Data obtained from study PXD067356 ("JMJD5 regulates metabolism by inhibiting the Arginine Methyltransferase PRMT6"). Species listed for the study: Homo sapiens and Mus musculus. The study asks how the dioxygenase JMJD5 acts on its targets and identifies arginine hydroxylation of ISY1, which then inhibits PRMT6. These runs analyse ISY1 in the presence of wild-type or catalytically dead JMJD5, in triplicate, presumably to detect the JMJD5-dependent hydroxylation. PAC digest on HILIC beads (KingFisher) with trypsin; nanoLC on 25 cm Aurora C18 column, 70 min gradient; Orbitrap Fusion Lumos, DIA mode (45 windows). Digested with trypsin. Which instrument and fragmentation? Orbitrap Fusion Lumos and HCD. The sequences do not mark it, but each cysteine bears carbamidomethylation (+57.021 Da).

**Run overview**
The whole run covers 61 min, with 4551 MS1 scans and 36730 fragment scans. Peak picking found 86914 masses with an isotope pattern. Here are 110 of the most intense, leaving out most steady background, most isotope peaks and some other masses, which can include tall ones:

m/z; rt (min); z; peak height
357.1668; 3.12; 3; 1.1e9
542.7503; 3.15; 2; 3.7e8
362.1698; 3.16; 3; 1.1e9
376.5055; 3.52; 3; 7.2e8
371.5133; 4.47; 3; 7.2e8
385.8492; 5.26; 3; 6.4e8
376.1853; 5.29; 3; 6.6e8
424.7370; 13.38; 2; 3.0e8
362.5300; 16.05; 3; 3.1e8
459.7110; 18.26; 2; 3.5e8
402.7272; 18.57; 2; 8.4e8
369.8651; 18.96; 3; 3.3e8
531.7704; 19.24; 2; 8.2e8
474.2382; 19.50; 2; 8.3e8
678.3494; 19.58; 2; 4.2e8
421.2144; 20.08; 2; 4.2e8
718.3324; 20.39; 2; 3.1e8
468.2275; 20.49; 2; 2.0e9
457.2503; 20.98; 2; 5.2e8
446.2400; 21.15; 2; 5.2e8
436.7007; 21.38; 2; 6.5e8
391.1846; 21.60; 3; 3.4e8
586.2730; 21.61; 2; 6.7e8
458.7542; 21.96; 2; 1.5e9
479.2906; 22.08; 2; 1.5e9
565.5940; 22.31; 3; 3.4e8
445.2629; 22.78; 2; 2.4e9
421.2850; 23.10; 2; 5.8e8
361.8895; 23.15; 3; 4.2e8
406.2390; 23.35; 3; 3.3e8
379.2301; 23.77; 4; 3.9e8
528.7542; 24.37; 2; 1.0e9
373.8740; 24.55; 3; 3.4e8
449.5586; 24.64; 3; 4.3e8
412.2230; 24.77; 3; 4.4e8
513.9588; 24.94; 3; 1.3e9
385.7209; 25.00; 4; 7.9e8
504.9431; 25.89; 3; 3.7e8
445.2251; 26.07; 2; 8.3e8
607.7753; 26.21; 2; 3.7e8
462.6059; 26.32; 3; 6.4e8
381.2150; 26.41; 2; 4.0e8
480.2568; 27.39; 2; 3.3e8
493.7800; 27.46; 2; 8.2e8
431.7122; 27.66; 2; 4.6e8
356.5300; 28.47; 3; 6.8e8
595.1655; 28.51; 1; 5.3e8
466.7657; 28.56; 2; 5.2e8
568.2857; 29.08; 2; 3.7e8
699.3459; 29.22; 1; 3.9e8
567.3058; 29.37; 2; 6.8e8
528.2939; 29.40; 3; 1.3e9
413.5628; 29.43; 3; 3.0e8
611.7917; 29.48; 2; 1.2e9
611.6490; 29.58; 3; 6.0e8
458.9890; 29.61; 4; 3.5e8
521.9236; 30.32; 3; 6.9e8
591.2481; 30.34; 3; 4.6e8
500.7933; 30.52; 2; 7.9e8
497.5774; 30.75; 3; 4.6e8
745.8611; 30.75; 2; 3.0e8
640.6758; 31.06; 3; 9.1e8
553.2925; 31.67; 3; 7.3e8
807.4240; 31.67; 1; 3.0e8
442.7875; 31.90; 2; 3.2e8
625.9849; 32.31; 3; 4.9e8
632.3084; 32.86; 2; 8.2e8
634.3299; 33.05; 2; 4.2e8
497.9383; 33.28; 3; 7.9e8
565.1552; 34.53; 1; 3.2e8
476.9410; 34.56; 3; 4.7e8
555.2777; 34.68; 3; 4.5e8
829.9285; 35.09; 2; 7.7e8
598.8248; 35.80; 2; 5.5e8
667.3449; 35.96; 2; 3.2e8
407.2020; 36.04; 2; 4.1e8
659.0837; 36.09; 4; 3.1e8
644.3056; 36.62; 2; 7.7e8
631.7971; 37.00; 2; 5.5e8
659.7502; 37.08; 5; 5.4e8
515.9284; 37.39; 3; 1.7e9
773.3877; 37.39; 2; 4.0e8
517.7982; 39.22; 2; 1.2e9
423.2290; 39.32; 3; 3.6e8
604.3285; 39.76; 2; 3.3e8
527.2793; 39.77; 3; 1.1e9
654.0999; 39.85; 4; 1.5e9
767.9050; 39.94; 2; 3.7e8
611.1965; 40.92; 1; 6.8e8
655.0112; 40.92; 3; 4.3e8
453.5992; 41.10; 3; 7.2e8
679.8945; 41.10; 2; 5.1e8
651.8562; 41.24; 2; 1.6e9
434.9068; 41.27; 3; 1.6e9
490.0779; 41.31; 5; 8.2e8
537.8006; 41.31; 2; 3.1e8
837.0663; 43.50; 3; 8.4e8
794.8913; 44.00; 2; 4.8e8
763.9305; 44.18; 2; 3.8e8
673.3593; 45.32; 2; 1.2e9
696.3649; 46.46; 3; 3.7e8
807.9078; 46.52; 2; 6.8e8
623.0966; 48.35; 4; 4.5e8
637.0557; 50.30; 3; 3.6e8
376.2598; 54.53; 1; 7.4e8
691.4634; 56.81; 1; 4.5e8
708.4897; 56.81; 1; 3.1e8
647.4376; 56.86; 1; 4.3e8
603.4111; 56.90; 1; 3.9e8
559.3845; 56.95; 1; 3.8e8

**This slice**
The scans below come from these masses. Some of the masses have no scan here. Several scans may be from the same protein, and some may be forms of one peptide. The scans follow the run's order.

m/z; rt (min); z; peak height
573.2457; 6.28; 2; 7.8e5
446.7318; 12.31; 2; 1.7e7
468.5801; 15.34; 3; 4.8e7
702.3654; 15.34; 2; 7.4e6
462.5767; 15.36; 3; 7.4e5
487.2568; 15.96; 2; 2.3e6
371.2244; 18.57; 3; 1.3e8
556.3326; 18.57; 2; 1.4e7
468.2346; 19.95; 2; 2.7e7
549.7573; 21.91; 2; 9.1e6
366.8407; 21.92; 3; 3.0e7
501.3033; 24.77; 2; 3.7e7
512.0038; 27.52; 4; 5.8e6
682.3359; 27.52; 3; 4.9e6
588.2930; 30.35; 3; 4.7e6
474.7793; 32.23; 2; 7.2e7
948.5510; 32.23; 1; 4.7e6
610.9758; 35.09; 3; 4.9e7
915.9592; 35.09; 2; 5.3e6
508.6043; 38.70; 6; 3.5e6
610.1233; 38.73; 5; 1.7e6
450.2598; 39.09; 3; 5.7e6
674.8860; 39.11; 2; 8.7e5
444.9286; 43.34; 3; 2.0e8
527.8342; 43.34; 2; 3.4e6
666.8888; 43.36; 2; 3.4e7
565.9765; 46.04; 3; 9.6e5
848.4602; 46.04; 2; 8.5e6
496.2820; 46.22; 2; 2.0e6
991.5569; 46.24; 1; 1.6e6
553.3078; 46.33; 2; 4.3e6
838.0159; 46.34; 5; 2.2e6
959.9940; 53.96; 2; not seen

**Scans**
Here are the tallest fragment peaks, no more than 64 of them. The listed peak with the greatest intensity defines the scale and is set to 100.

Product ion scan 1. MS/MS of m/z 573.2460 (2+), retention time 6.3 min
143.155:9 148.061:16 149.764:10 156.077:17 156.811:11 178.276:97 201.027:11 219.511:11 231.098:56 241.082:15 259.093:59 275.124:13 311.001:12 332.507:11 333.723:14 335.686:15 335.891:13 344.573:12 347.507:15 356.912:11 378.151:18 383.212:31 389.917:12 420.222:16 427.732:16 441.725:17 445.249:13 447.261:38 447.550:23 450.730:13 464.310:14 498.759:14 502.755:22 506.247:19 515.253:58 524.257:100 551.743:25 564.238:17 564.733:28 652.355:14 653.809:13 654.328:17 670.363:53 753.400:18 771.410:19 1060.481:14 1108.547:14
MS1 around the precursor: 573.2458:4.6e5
Top hit: unassigned

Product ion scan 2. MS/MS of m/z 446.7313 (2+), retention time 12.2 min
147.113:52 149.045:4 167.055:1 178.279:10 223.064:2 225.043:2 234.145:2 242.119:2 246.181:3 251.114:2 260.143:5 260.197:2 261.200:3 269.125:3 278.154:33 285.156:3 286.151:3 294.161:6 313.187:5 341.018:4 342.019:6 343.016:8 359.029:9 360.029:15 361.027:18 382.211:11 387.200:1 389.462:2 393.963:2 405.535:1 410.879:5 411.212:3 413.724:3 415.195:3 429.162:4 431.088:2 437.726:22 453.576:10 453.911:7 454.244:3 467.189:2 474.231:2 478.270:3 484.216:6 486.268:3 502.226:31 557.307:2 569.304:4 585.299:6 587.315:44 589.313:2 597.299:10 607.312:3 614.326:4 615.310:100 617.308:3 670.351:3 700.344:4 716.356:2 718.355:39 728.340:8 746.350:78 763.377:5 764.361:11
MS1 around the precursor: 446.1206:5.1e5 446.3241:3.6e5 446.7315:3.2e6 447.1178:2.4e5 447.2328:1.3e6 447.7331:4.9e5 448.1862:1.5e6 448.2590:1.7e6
Top hit: ERESIMK
Assignment confidence: 0.99
Protein: Eukaryotic initiation factor 4A-III (EIF4A3, P38919)
What each peak is:
147.113 → y1
260.143 → y2-18
269.125 → b2-17
278.154 → y2
286.151 → b2
382.211 → y6(2+)
387.200 → a3
415.195 → b3
437.726 → p-18(2+)
474.231 → a4
478.270 → y4
484.216 → b4-18
486.268 → int(RESI)
502.226 → b4
587.315 → a5
597.299 → b5-18
607.312 → y5
615.310 → b5
718.355 → a6
728.340 → b6-18
746.350 → b6

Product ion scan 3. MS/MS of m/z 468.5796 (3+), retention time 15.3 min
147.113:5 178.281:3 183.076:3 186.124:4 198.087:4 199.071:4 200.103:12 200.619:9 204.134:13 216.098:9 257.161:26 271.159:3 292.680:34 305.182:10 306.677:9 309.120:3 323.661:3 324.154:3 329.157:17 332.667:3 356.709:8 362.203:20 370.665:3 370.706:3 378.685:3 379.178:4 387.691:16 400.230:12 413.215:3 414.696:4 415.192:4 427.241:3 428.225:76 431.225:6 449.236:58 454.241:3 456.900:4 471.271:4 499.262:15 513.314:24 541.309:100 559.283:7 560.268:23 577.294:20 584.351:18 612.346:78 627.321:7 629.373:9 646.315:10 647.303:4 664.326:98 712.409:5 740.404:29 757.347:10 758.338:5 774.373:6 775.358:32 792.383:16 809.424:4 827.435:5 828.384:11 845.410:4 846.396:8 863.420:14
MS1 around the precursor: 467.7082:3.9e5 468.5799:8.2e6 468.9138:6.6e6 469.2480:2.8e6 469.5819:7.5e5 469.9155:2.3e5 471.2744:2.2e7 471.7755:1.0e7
Top hit: GRDVIAQSQSGTGK
Assignment confidence: 0.99
Protein: Eukaryotic initiation factor 4A-III (EIF4A3, P38919)
What each peak is:
147.113 → y1
186.124 → y2-18
198.087 → int(QS-18)
200.103 → int(AQ)
204.134 → y2
216.098 → int(QS)
271.159 → b5(2+)
305.182 → y3
306.677 → b6(2+)
323.661 → y7-18(2+)
324.154 → y7-17(2+)
329.157 → b3
332.667 → y7(2+)
362.203 → y4
370.706 → b7(2+)
387.691 → y8-18(2+)
400.230 → a4
415.192 → int(AQSQ)
428.225 → b4
431.225 → y5-18
449.236 → y5
513.314 → a5
541.309 → b5
559.283 → y6-18
560.268 → y6-17
577.294 → y6
584.351 → a6
612.346 → b6
646.315 → y7-18
647.303 → y7-17
664.326 → y7
712.409 → a7
740.404 → b7
774.373 → y8-18
775.358 → y8-17
792.383 → y8
809.424 → b8-18
827.435 → b8
845.410 → y9-18
846.396 → y9-17
863.420 → y9

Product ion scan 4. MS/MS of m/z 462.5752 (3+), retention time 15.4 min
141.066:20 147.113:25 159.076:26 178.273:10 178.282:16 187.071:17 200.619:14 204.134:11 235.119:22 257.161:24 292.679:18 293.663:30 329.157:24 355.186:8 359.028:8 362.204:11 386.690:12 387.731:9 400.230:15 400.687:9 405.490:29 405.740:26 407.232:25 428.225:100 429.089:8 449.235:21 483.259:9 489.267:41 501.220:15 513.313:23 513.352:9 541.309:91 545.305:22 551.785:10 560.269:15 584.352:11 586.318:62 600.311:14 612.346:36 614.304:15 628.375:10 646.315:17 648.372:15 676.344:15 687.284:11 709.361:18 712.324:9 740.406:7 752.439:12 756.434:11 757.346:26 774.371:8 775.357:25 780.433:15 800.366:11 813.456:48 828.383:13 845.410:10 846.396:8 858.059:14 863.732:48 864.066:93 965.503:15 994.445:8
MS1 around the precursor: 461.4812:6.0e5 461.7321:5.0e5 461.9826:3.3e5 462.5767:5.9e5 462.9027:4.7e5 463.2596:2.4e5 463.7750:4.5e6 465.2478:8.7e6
Relative to scan 3, this peptide measures about 18.01 Da lighter. Recurring here: scan 3's b4, b5, b6, b7, y1, y2, y4 and y5. Shifted by that mass: scan 3's y7 to 646.315, y8 to 774.371, y9 to 845.410.
Top hit: GRDVIAQS(-18.01)QSGTGK
Assignment confidence: 0.90
Protein: Eukaryotic initiation factor 4A-III (EIF4A3, P38919)
What each peak is:
147.113 → y1
204.134 → y2
329.157 → b3
362.204 → y4
400.230 → a4
428.225 → b4
449.235 → y5
513.313 → a5
541.309 → b5
560.269 → y6-17
584.352 → a6
612.346 → b6
646.315 → y7
740.406 → b7
757.346 → y8-17
774.371 → y8
828.383 → y9-17
845.410 → y9

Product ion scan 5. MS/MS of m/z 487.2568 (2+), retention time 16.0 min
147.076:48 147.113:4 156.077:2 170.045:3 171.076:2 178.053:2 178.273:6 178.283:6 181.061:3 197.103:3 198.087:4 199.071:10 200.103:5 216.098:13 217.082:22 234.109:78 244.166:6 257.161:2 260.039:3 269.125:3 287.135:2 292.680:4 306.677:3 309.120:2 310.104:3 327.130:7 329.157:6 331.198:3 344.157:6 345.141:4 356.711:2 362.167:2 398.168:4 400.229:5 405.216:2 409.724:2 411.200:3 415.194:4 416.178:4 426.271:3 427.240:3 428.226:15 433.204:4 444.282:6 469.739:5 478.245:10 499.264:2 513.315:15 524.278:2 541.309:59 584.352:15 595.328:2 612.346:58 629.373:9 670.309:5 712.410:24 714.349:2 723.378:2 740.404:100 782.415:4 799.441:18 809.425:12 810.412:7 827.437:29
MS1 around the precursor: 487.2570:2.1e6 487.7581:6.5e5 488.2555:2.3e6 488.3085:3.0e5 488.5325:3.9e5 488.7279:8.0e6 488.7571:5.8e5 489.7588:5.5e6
Compared with scan 3, this peptide measures about 430.22 Da lighter. Shared peaks include scan 3's b3, b4, b5, b6, b6(2+), b7 and b8. Moved by the same mass: that scan's y6 to 147.076 (y1 here), y7 to 234.109 (y2 here), y8 to 362.167 (y3 here), y9 to 433.204 (y4 here).
Top hit: GRDVIAQSQ
Assignment confidence: 0.99
Protein: Eukaryotic initiation factor 4A-III (EIF4A3, P38919)
What each peak is:
147.076 → y1
197.103 → b2-17
200.103 → int(AQ)
216.098 → y2-18
217.082 → y2-17
234.109 → y2
269.125 → int(AQS-18)
287.135 → int(AQS)
306.677 → b6(2+)
329.157 → b3
344.157 → y3-18
345.141 → y3-17
362.167 → y3
400.229 → a4
405.216 → b8-18(2+)
411.200 → b4-17
415.194 → y4-18
416.178 → y4-17
428.226 → b4
433.204 → y4
513.315 → a5
524.278 → b5-17
541.309 → b5
584.352 → a6
612.346 → b6
712.410 → a7
723.378 → b7-17
740.404 → b7
799.441 → a8
809.425 → b8-18
810.412 → b8-17
827.437 → b8

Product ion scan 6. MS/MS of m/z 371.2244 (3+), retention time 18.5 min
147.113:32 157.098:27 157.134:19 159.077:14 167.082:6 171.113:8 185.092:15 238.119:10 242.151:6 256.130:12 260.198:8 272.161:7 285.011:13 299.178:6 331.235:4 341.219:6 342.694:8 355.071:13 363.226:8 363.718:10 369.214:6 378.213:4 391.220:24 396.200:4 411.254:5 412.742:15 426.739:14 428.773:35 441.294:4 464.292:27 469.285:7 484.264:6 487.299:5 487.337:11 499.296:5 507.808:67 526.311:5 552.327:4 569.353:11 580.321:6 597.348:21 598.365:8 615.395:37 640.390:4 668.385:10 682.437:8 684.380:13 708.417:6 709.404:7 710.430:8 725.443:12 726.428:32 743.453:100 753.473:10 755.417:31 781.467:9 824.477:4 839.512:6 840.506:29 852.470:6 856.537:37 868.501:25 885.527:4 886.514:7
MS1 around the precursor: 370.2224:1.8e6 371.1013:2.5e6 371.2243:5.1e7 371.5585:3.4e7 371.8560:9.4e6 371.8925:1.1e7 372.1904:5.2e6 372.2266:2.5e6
Top hit: PSAIQQRAIK
Assignment confidence: 0.99
Protein: Eukaryotic initiation factor 4A-III (EIF4A3, P38919)
What each peak is:
147.113 → y1
157.098 → a2
159.077 → int(SA)
167.082 → b2-18
185.092 → b2
238.119 → b3-18
242.151 → int(IQ)
256.130 → b3
260.198 → y2
272.161 → int(SAI)
331.235 → y3
341.219 → a4
363.718 → y6-17(2+)
369.214 → b4
391.220 → b7(2+)
426.739 → b8(2+)
428.773 → y7(2+)
464.292 → y8(2+)
484.264 → int(QQRA)
487.337 → y4
499.296 → y9-17(2+)
507.808 → y9(2+)
526.311 → int(IQQR)
598.365 → y5-17
615.395 → y5
726.428 → y6-17
743.453 → y6
824.477 → a8
839.512 → y7-17
852.470 → b8
856.537 → y7

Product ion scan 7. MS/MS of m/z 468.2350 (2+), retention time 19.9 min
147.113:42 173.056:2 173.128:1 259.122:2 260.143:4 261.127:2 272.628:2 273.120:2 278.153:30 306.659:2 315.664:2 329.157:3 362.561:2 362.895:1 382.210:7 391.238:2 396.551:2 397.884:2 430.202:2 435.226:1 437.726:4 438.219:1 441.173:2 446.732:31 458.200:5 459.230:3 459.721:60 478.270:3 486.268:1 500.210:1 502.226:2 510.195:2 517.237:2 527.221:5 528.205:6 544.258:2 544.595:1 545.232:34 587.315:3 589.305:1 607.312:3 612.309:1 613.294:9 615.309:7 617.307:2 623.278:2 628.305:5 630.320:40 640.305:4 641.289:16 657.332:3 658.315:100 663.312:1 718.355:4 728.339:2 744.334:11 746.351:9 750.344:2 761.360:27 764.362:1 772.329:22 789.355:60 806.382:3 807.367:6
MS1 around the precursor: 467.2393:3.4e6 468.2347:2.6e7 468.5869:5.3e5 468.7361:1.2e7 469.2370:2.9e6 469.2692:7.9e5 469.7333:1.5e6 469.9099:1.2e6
Against scan 2, this peptide measures about 43.01 Da heavier. Recurring here: that scan's y1, y2, y4, y5 and y6(2+). Moved by the same mass: that scan's b2 to 329.157, b3 to 458.200, b4 to 545.232, b5 to 658.315, b6 to 789.355.
Top hit: (+43.01)-ERESIMK
Assignment confidence: 0.85
Protein: Eukaryotic initiation factor 4A-III (EIF4A3, P38919)
What each peak is:
147.113 → y1
173.056 → b1
260.143 → y2-18
261.127 → y2-17
273.120 → b4(2+)
278.153 → y2
329.157 → b2
382.210 → y6(2+)
391.238 → y3
430.202 → a3
441.173 → b3-17
458.200 → b3
459.230 → p-18(2+)
459.721 → p-17(2+)
478.270 → y4
486.268 → int(RESI)
517.237 → a4
527.221 → b4-18
528.205 → b4-17
545.232 → b4
589.305 → y5-18
607.312 → y5
630.320 → a5
640.305 → b5-18
641.289 → b5-17
658.315 → b5
761.360 → a6
772.329 → b6-17
789.355 → b6

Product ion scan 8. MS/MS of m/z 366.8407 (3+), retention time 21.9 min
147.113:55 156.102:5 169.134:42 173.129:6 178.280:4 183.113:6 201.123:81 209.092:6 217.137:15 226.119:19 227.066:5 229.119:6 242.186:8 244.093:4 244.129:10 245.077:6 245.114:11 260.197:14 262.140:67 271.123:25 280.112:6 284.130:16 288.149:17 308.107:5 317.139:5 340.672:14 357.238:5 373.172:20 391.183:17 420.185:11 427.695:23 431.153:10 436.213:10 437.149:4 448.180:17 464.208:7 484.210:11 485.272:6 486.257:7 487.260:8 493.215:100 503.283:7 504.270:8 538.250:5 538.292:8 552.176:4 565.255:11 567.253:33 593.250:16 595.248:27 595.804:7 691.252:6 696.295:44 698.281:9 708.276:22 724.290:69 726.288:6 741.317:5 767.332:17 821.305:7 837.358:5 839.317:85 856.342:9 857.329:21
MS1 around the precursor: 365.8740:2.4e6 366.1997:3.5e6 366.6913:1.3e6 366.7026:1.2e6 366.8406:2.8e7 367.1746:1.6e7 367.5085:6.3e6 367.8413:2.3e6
Top hit: LMRCFEDK
Assignment confidence: 0.99
Protein: Cleavage and polyadenylation specificity factor subunit 2 (CPSF2, Q9P2I0)
What each peak is:
147.113 → y1
217.137 → a2
244.129 → y2-18
245.114 → y2-17
262.140 → y2
373.172 → y3-18
391.183 → y3
427.695 → y6(2+)
437.149 → int(CFE)
448.180 → int(MRC)
464.208 → int(RCF)
484.210 → y7-18(2+)
493.215 → y7(2+)
538.250 → y4
552.176 → int(CFED)
593.250 → int(RCFE)
595.248 → int(MRCF)
698.281 → y5

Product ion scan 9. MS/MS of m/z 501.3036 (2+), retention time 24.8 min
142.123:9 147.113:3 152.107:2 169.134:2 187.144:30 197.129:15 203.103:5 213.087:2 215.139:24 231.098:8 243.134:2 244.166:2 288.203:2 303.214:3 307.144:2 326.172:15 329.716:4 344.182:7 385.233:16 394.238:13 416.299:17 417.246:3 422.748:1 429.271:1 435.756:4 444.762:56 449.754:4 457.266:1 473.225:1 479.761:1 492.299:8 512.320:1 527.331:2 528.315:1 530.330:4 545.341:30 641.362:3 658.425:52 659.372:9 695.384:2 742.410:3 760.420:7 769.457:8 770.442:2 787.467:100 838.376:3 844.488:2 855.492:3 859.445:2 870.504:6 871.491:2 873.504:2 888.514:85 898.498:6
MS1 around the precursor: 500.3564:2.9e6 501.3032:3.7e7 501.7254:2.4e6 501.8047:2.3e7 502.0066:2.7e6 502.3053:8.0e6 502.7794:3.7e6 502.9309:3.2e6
Top hit: ITEIELRK
Assignment confidence: 0.99
Protein: Cleavage and polyadenylation specificity factor subunit 2 (CPSF2, Q9P2I0)
What each peak is:
147.113 → y1
187.144 → a2
197.129 → b2-18
203.103 → int(TE-28)
213.087 → int(TE-18)
215.139 → b2
231.098 → int(TE)
243.134 → int(EI)
303.214 → y2
326.172 → b3-18
329.716 → y5(2+)
344.182 → b3
385.233 → y6-18(2+)
394.238 → y6(2+)
416.299 → y3
429.271 → a4
435.756 → y7-18(2+)
444.762 → y7(2+)
457.266 → b4
473.225 → int(TEIE)
492.299 → p-18(2+)
512.320 → int(IELR)
527.331 → y4-18
528.315 → y4-17
545.341 → y4
658.425 → y5
769.457 → y6-18
770.442 → y6-17
787.467 → y6
855.492 → b7
870.504 → y7-18
871.491 → y7-17
888.514 → y7

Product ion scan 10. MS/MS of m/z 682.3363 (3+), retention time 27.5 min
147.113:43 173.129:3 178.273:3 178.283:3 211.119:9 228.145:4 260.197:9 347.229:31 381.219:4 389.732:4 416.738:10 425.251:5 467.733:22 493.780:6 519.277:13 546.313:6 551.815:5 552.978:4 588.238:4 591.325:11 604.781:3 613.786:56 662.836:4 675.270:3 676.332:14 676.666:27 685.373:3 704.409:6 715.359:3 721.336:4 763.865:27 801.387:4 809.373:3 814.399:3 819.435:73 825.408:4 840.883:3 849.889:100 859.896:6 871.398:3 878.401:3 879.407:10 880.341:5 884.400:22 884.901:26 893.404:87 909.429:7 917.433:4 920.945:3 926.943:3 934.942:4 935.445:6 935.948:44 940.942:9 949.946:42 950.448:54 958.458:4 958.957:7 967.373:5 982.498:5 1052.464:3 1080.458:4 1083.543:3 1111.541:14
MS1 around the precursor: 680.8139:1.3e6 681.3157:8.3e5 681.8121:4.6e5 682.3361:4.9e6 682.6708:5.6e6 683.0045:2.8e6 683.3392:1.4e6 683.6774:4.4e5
Top hit: ARVTYIDYEGRSDGDSIK
Assignment confidence: 0.99
Protein: Cleavage and polyadenylation specificity factor subunit 2 (CPSF2, Q9P2I0)
What each peak is:
147.113 → y1
211.119 → b2-17
228.145 → b2
260.197 → y2
347.229 → y3
467.733 → y9(2+)
519.277 → y5
591.325 → b5
604.781 → y11-18(2+)
613.786 → y11(2+)
662.836 → b11(2+)
676.332 → p-18(3+)
676.666 → p-17(3+)
704.409 → b6
721.336 → y7
763.865 → b13(2+)
809.373 → y14(2+)
819.435 → b7
840.883 → b15-18(2+)
849.889 → b15(2+)
859.896 → y15(2+)
884.400 → b16-18(2+)
884.901 → b16-18(2+) iso1
893.404 → b16(2+)
909.429 → y16(2+)
917.433 → y9-17
940.942 → b17-18(2+)
949.946 → b17(2+)
950.448 → b17(2+) iso1
982.498 → b8
1083.543 → a9
1111.541 → b9

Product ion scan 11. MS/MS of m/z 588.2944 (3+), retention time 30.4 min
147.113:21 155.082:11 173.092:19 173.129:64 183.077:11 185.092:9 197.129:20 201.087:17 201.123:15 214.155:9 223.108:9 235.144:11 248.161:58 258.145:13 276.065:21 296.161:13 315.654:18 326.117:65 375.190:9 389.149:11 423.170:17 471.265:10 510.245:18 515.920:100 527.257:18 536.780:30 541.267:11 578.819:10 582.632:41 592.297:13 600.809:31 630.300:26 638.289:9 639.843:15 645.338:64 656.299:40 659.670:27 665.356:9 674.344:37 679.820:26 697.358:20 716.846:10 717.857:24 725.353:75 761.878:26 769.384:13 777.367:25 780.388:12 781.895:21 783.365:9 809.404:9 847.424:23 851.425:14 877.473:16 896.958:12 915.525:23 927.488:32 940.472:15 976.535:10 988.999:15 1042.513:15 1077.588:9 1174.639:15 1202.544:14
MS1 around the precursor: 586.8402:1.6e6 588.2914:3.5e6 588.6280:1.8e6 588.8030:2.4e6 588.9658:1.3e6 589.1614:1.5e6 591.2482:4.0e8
Top hit: EALCDPTVASRLSDTK
Assignment confidence: 0.99
Protein: Protein pelota homolog (PELO, Q9BRX2)
What each peak is:
147.113 → y1
173.092 → a2
183.077 → b2-18
201.087 → b2
248.161 → y2
258.145 → int(VAS)
296.161 → b3-18
389.149 → int(LCD)
578.819 → y11-18(2+)
645.338 → y12(2+)
716.846 → y13-17(2+)
725.353 → y13(2+)
781.895 → y14(2+)
877.473 → y8
976.535 → y9
1077.588 → y10
1174.639 → y11

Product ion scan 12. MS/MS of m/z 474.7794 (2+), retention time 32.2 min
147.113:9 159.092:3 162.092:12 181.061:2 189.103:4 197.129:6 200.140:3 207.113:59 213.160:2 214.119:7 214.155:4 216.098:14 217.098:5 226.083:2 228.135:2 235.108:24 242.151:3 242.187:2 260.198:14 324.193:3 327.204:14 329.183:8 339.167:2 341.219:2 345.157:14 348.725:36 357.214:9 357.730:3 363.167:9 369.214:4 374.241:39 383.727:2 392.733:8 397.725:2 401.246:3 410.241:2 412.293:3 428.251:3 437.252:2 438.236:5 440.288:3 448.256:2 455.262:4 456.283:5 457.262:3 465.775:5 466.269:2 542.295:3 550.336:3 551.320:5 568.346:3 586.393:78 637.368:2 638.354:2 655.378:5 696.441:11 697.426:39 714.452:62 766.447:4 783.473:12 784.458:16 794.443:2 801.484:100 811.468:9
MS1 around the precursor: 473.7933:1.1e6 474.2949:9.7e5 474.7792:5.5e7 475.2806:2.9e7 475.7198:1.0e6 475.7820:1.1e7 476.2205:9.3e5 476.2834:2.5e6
Top hit: FSQIVNLK
Assignment confidence: 0.99
Protein: Cleavage and polyadenylation specificity factor subunit 2 (CPSF2, Q9P2I0)
What each peak is:
147.113 → y1
200.140 → int(NL-28)
207.113 → a2
213.160 → int(IV)
214.119 → int(VN)
214.155 → int(QI-28)
216.098 → int(SQ)
217.098 → b2-18
228.135 → int(NL)
235.108 → b2
242.151 → int(QI)
242.187 → y2-18
260.198 → y2
327.204 → int(IVN)
329.183 → int(SQI)
341.219 → int(QIV)
345.157 → b3-18
357.214 → y3-17
357.730 → y6(2+)
363.167 → b3
374.241 → y3
392.733 → y7-17(2+)
401.246 → y7(2+)
428.251 → int(SQIV)
440.288 → int(IVNL)
455.262 → int(QIVN)
456.283 → y4-17
465.775 → p-18(2+)
466.269 → p-17(2+)
586.393 → y5
697.426 → y6-17
714.452 → y6
783.473 → y7-18
784.458 → y7-17
801.484 → y7

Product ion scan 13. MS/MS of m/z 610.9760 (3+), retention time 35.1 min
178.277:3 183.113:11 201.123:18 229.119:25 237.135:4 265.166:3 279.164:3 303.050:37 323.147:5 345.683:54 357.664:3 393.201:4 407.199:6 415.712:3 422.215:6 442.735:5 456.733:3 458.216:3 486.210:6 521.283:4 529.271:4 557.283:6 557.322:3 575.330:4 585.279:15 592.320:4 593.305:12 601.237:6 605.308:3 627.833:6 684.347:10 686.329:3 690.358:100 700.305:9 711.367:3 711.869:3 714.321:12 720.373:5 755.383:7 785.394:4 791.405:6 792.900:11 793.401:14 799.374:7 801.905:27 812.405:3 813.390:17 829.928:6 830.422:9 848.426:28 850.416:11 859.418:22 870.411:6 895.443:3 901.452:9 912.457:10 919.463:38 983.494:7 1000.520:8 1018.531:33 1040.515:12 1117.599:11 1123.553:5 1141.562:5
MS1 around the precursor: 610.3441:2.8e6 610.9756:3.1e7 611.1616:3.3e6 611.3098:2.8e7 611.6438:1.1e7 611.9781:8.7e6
Top hit: LDYGQHVVAGTPGRVFD
Assignment confidence: 0.99
Protein: Eukaryotic initiation factor 4A-III (EIF4A3, P38919)
What each peak is:
201.123 → a2
229.119 → b2
237.135 → int(HV)
323.147 → int(GQH)
345.683 → y6(2+)
357.664 → b6(2+)
407.199 → b7(2+)
415.712 → y8-18(2+)
422.215 → int(GQHV)
456.733 → b8(2+)
486.210 → int(YGQH)
557.322 → int(PGRVF)
593.305 → y5
627.833 → y12(2+)
686.329 → a6
690.358 → y6
711.367 → y14-18(2+)
711.869 → y14-18(2+) iso1
714.321 → b6
720.373 → y14(2+)
785.394 → a7
791.405 → y7
792.900 → y15-18(2+)
793.401 → y15-18(2+) iso1
801.905 → y15(2+)
813.390 → b7
830.422 → y8-18
848.426 → y8
850.416 → y16-18(2+)
859.418 → y16(2+)
901.452 → y9-18
912.457 → b8
919.463 → y9
983.494 → b9
1000.520 → y10-18
1018.531 → y10
1040.515 → b10
1117.599 → y11
1123.553 → b11-18
1141.562 → b11

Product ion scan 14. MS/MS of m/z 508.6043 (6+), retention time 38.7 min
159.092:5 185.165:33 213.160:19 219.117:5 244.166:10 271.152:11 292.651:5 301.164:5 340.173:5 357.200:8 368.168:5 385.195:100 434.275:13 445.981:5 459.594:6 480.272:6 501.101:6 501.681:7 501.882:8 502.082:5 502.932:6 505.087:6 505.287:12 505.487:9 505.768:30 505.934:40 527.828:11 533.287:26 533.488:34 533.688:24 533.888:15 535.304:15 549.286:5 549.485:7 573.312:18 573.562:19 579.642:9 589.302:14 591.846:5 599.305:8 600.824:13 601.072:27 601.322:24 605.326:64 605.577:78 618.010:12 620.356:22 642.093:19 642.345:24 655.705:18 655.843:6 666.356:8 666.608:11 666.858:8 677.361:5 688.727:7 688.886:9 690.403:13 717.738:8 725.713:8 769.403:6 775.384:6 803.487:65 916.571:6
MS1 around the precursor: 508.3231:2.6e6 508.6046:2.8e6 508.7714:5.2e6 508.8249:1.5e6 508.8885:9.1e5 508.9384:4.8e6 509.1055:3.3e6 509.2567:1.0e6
Top hit: RNNPFQFRHLSLCHGLSDLARVPSPK
Assignment confidence: 0.90
Protein: Cleavage and polyadenylation specificity factor subunit 2 (CPSF2, Q9P2I0)
What each peak is:
244.166 → y2
271.152 → b2
368.168 → b3-17
385.195 → b3
434.275 → y8(2+)
459.594 → y13(3+)
505.768 → p-17(6+)
505.934 → p-17(6+) iso1
535.304 → y10(2+)
579.642 → y16(3+)
591.846 → y11(2+)
599.305 → b9(2+)
620.356 → y12(2+)
655.843 → b10(2+)
688.886 → y13(2+)

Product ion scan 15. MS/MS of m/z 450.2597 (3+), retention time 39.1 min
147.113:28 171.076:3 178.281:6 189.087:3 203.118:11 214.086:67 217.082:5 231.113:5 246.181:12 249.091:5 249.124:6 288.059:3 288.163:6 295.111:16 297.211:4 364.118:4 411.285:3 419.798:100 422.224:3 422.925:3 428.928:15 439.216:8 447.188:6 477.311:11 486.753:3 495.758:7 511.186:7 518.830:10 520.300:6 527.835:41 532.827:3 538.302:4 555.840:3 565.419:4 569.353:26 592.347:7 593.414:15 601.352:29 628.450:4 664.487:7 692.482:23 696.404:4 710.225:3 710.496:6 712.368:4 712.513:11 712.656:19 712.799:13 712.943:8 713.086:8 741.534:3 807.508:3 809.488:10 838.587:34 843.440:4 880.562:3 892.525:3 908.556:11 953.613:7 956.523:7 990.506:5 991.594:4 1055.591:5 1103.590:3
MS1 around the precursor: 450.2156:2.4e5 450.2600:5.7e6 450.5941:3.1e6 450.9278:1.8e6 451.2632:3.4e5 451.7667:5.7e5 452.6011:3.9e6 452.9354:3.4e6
Top hit: FM(+15.99)TDPIRILVK
Assignment confidence: 0.99
Protein: Eukaryotic initiation factor 4A-III (EIF4A3, P38919)
What each peak is:
147.113 → y1
189.087 → int(TD-28)
217.082 → int(TD)
231.113 → b2-64
246.181 → y2
249.091 → int(M(+15.99)T)
295.111 → b2
364.118 → int(M(+15.99)TD)
411.285 → y7-17(2+)
419.798 → y7(2+)
428.928 → p-64(3+)
439.216 → b7(2+)
447.188 → b4-64
477.311 → y8(2+)
486.753 → b8-18(2+)
495.758 → b8(2+)
511.186 → b4
518.830 → y9-18(2+)
527.835 → y9(2+)
569.353 → y10-64(2+)
592.347 → y10-18(2+)
593.414 → int(PIRIL)
601.352 → y10(2+)
628.450 → y5
692.482 → int(PIRILV)
741.534 → y6
838.587 → y7
953.613 → y8
990.506 → b8
1103.590 → b9

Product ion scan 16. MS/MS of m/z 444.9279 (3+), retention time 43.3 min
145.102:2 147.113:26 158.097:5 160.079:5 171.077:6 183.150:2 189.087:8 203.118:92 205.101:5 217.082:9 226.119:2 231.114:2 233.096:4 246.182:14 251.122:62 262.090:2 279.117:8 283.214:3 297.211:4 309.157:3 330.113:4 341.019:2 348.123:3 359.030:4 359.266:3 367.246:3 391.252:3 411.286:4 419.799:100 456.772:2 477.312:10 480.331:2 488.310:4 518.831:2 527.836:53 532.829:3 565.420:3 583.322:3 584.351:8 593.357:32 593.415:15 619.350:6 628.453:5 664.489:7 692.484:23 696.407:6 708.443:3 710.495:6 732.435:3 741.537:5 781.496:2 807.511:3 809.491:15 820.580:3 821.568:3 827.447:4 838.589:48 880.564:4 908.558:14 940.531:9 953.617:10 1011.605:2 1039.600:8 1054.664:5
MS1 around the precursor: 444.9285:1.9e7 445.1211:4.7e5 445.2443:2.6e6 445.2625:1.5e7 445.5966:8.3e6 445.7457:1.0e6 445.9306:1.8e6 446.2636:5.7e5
Compared with scan 15, the neutral mass is about 16.00 Da lighter. Shared peaks include scan 15's y2, y5, y6, y7, y7(2+), y8, y8(2+) and y9(2+). Shifted by that mass, divided by the ion's charge: that scan's b2 to 279.117, y10(2+) to 593.357.
Top hit: FMTDPIRILVK
Assignment confidence: 0.99
Protein: Eukaryotic initiation factor 4A-III (EIF4A3, P38919)
What each peak is:
147.113 → y1
189.087 → int(TD-28)
205.101 → int(MT-28)
217.082 → int(TD)
233.096 → int(MT)
246.182 → y2
251.122 → a2
279.117 → b2
330.113 → int(MTD-18)
348.123 → int(MTD)
359.266 → y3
367.246 → int(PIR)
411.286 → y7-17(2+)
419.799 → y7(2+)
477.312 → y8(2+)
480.331 → int(PIRI)
518.831 → y9-18(2+)
527.836 → y9(2+)
584.351 → y10-18(2+)
593.357 → y10(2+)
593.415 → int(PIRIL)
628.453 → y5
692.484 → int(PIRILV)
741.537 → y6
821.568 → y7-17
838.589 → y7
953.617 → y8
1054.664 → y9

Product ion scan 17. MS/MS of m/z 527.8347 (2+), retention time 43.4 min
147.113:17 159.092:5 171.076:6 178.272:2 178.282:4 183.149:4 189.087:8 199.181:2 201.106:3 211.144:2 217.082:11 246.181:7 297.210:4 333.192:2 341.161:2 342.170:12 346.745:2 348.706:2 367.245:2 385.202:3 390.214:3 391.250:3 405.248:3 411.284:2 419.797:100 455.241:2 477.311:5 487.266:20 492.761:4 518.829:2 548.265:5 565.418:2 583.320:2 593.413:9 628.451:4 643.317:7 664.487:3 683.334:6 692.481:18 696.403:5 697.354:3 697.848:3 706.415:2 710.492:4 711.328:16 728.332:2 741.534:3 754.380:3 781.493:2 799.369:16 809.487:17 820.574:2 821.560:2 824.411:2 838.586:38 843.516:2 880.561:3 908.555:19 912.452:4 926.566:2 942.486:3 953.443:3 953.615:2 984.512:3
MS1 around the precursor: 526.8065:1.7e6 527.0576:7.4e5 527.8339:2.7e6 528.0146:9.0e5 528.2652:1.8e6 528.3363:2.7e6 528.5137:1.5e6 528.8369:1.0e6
Against scan 16, this peptide measures about 278.11 Da lighter. The two peak together, so the shorter may have broken off the longer in the ion source. The peaks in common include that scan's y1, y2, y5, y6, y7, y7(2+), y8 and y8(2+).
Top hit: TDPIRILVK
Assignment confidence: 0.99
Protein: Eukaryotic initiation factor 4A-III (EIF4A3, P38919)
What each peak is:
147.113 → y1
183.149 → int(PI-28)
189.087 → a2
211.144 → int(PI)
217.082 → b2
246.181 → y2
348.706 → b6(2+)
367.245 → int(PIR)
405.248 → b7(2+)
411.284 → y7-17(2+)
419.797 → y7(2+)
477.311 → y8(2+)
518.829 → p-18(2+)
583.320 → b5
593.413 → int(PIRIL)
628.451 → y5
692.481 → int(PIRILV)
696.403 → b6
741.534 → y6
781.493 → a7
809.487 → b7
821.560 → y7-17
838.586 → y7
880.561 → a8
908.555 → b8
953.615 → y8

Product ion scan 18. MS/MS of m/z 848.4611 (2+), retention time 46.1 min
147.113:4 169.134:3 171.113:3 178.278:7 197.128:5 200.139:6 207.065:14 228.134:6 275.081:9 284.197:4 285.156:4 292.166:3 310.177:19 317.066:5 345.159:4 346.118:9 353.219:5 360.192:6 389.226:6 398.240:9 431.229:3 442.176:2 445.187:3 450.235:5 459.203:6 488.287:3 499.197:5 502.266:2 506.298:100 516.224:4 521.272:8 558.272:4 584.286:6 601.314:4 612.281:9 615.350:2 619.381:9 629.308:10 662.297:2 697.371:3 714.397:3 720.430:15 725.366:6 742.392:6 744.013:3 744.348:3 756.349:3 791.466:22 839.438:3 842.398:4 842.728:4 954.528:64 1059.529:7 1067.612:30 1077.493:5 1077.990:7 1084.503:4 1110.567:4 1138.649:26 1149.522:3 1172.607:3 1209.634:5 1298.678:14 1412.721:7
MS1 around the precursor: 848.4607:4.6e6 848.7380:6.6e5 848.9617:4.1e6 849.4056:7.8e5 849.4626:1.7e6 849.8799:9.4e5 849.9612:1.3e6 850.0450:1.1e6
Top hit: LGLNCAIYATIPVYK
Assignment confidence: 0.99
Protein: Cleavage and polyadenylation specificity factor subunit 2 (CPSF2, Q9P2I0)
What each peak is:
147.113 → y1
169.134 → int(PV-28)
171.113 → b2
197.128 → int(PV)
200.139 → int(LN-28)
228.134 → int(LN)
275.081 → int(NC)
284.197 → b3
285.156 → int(GLN)
292.166 → y2-18
310.177 → y2
345.159 → int(CAI)
346.118 → int(NCA)
360.192 → int(PVY)
398.240 → b4
445.187 → int(GLNC)
459.203 → int(LNCA)
488.287 → y4-18
506.298 → y4
558.272 → b5
601.314 → a6
612.281 → b6-17
619.381 → y5
629.308 → b6
714.397 → a7
720.430 → y6
725.366 → b7-17
742.392 → b7
791.466 → y7
954.528 → y8
1059.529 → b10-18
1067.612 → y9
1138.649 → y10
1172.607 → b11-18
1298.678 → y11
1412.721 → y12

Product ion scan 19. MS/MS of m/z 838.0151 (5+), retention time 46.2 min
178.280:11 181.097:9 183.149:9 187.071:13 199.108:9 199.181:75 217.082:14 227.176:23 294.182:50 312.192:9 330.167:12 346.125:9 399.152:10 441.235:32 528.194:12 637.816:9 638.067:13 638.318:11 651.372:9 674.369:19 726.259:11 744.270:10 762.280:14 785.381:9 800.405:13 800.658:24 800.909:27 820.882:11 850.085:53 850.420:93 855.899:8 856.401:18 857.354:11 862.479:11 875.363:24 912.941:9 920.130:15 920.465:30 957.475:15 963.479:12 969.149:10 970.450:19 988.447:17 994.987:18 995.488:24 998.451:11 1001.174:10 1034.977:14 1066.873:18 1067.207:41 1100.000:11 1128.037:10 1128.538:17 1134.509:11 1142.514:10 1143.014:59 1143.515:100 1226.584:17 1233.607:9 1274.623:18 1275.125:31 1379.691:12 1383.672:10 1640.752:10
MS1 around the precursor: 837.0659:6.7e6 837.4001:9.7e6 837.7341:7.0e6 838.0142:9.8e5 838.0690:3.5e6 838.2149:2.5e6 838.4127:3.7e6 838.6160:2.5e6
Top hit: ETGEESEIIPTLEPLPPHEVPGHQSVFMNEPRLSDFK
Assignment confidence: 0.90
Protein: Cleavage and polyadenylation specificity factor subunit 2 (CPSF2, Q9P2I0)
What each peak is:
294.182 → y2
312.192 → int(IPT)
330.167 → int(SEI)
346.125 → int(EES)
399.152 → b4-18
441.235 → int(PTLE)
528.194 → b5-18
651.372 → int(PTLEPL)
744.270 → b7-18
762.280 → b7
850.085 → y22(3+)
850.420 → y22(3+) iso1
857.354 → b8-18
862.479 → y7
875.363 → b8
920.130 → y24(3+)
920.465 → y24(3+) iso1
988.447 → b9
994.987 → y17(2+)
995.488 → y17(2+) iso1
1066.873 → y28(3+)
1067.207 → y28(3+) iso1
1274.623 → y22(2+)
1275.125 → y22(2+) iso1
1379.691 → y24(2+)
1383.672 → y11

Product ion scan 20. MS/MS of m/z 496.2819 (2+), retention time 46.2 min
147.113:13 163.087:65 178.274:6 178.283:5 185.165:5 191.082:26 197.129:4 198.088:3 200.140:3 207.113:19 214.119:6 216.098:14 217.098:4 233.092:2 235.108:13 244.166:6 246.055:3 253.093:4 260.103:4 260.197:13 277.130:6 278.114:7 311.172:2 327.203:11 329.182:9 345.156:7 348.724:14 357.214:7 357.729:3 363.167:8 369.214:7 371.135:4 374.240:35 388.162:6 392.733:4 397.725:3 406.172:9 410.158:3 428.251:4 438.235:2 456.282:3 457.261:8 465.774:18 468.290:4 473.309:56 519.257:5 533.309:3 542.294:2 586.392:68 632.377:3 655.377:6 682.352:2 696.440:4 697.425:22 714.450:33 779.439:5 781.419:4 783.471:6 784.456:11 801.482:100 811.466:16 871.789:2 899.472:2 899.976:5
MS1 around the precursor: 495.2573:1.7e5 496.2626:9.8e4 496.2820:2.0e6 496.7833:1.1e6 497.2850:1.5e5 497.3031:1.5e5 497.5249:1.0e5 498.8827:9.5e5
Relative to scan 12, this peptide measures about 43.00 Da heavier. Shared peaks include scan 12's y1, y2, y3, y5, y6, y6(2+) and y7. Moved by the same mass: that scan's b2 to 278.114, b3 to 406.172.
Top hit: (+43.01)-FSQIVNLK
Assignment confidence: 0.90
Protein: Cleavage and polyadenylation specificity factor subunit 2 (CPSF2, Q9P2I0)
What each peak is:
147.113 → y1
163.087 → a1
191.082 → b1
198.088 → int(SQ-18)
214.119 → int(VN)
216.098 → int(SQ)
260.103 → b2-18
260.197 → y2
278.114 → b2
311.172 → int(SQI-18)
327.203 → int(IVN)
329.182 → int(SQI)
357.214 → y3-17
357.729 → y6(2+)
374.240 → y3
388.162 → b3-18
392.733 → y7-17(2+)
406.172 → b3
428.251 → int(SQIV)
456.282 → y4-17
473.309 → y4
519.257 → b4
586.392 → y5
697.425 → y6-17
714.450 → y6
783.471 → y7-18
784.456 → y7-17
801.482 → y7

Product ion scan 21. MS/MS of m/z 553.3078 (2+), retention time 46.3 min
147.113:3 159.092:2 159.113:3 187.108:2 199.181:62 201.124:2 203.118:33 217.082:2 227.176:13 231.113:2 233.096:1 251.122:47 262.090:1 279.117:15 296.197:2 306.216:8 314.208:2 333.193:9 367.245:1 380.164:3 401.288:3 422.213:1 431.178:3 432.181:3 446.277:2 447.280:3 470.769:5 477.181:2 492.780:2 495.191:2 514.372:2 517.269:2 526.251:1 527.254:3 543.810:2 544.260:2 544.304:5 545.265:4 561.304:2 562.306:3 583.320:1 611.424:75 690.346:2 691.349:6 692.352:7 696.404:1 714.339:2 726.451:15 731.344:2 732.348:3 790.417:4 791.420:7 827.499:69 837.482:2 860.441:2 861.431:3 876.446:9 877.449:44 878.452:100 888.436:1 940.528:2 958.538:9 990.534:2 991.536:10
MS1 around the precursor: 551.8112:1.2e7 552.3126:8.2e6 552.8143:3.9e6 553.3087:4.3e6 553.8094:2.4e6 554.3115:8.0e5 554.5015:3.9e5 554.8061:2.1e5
Against scan 16, the neutral mass is about 227.16 Da lighter. The peaks in common include scan 16's b2. Moved by the same mass, divided by the ion's charge: that scan's y5 to 401.288 (y3 here), y6 to 514.372 (y4 here), y7 to 611.424 (y5 here), y7(2+) to 306.216 (y5(2+) here), y8 to 726.451 (y6 here).
Top hit: FMTDPIRIL
Assignment confidence: 0.99
Protein: Eukaryotic initiation factor 4A-III (EIF4A3, P38919)
What each peak is:
217.082 → int(TD)
227.176 → y2-18
233.096 → int(MT)
251.122 → a2
279.117 → b2
306.216 → y5(2+)
367.245 → int(PIR)
380.164 → b3
401.288 → y3
422.213 → b7-18(2+)
470.769 → y8-18(2+)
477.181 → b4-18
495.191 → b4
514.372 → y4
544.304 → p-18(2+)
611.424 → y5
726.451 → y6
827.499 → y7
861.431 → b7
940.528 → y8-18
958.538 → y8

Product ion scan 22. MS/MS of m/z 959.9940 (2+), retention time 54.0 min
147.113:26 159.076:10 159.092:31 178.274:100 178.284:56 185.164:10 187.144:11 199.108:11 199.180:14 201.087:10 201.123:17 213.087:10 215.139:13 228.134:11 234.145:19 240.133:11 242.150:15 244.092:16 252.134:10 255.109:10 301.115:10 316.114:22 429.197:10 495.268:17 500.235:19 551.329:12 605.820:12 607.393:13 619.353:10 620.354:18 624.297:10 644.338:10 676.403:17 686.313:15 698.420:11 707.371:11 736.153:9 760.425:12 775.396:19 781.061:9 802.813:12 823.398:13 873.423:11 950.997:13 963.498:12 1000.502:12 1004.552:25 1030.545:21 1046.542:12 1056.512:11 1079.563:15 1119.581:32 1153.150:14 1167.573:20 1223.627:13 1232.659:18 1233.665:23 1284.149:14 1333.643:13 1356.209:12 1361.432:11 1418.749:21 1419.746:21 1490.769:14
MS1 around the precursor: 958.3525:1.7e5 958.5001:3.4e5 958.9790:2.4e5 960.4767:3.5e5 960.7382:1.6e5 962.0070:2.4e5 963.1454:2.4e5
Top hit: DAELAWIDGVLDMRVSK picked at isotope +1
Assignment confidence: 0.99
Protein: Cleavage and polyadenylation specificity factor subunit 2 (CPSF2, Q9P2I0)
What each peak is:
147.113 → y1
159.076 → a2
159.092 → imm(W)
234.145 → y2
316.114 → b3
429.197 → b4
500.235 → b5
620.354 → y5
686.313 → b6
1004.552 → y9
1119.581 → y10
1232.659 → y11
1233.665 → y11 iso1
1418.749 → y12
1419.746 → y12 iso1

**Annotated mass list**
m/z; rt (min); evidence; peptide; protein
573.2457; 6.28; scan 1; unassigned; -
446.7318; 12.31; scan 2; ERESIMK; EIF4A3
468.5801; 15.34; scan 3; GRDVIAQSQSGTGK; EIF4A3
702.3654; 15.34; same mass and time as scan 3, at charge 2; GRDVIAQSQSGTGK; EIF4A3
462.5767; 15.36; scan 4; GRDVIAQS(-18.01)QSGTGK; EIF4A3
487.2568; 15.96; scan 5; GRDVIAQSQ; EIF4A3
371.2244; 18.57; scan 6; PSAIQQRAIK; EIF4A3
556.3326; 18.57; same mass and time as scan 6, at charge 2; PSAIQQRAIK; EIF4A3
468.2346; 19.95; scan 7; (+43.01)-ERESIMK; EIF4A3
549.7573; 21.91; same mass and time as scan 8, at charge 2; LMRCFEDK; CPSF2
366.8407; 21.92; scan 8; LMRCFEDK; CPSF2
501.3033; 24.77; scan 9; ITEIELRK; CPSF2
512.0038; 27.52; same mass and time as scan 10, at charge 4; ARVTYIDYEGRSDGDSIK; CPSF2
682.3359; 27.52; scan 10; ARVTYIDYEGRSDGDSIK; CPSF2
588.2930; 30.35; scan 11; EALCDPTVASRLSDTK; PELO
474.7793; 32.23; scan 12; FSQIVNLK; CPSF2
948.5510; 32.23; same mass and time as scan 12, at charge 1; FSQIVNLK; CPSF2
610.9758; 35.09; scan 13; LDYGQHVVAGTPGRVFD; EIF4A3
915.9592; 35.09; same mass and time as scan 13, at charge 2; LDYGQHVVAGTPGRVFD; EIF4A3
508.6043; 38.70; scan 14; RNNPFQFRHLSLCHGLSDLARVPSPK; CPSF2
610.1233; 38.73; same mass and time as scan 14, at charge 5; RNNPFQFRHLSLCHGLSDLARVPSPK; CPSF2
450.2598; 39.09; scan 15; FM(+15.99)TDPIRILVK; EIF4A3
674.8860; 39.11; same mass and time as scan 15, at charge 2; FM(+15.99)TDPIRILVK; EIF4A3
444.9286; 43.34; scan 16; FMTDPIRILVK; EIF4A3
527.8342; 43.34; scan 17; TDPIRILVK; EIF4A3
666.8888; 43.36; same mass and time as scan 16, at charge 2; FMTDPIRILVK; EIF4A3
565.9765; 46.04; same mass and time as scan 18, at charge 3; LGLNCAIYATIPVYK; CPSF2
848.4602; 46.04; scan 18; LGLNCAIYATIPVYK; CPSF2
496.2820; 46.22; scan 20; (+43.01)-FSQIVNLK; CPSF2
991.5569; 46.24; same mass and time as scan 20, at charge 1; (+43.01)-FSQIVNLK; CPSF2
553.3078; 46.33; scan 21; FMTDPIRIL; EIF4A3
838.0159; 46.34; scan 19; ETGEESEIIPTLEPLPPHEVPGHQSVFMNEPRLSDFK; CPSF2
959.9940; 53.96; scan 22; DAELAWIDGVLDMRVSK picked at isotope +1; CPSF2

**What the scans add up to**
- Scans 2, 3, 4, 5, 6, 7, 13, 15, 16, 17 and 21: 8 peptides of Eukaryotic initiation factor 4A-III (EIF4A3, P38919). These scans cover residues 61-70, 75-88, 153-169, 232-242 and 315-321 of its 411 residues.
- Scans 8, 9, 10, 12, 14, 18, 19, 20 and 22: 8 peptides of Cleavage and polyadenylation specificity factor subunit 2 (CPSF2, Q9P2I0). These scans cover residues 78-92, 131-138, 291-324, 376-383, 533-550, 625-641 and 689-725 of its 782 residues.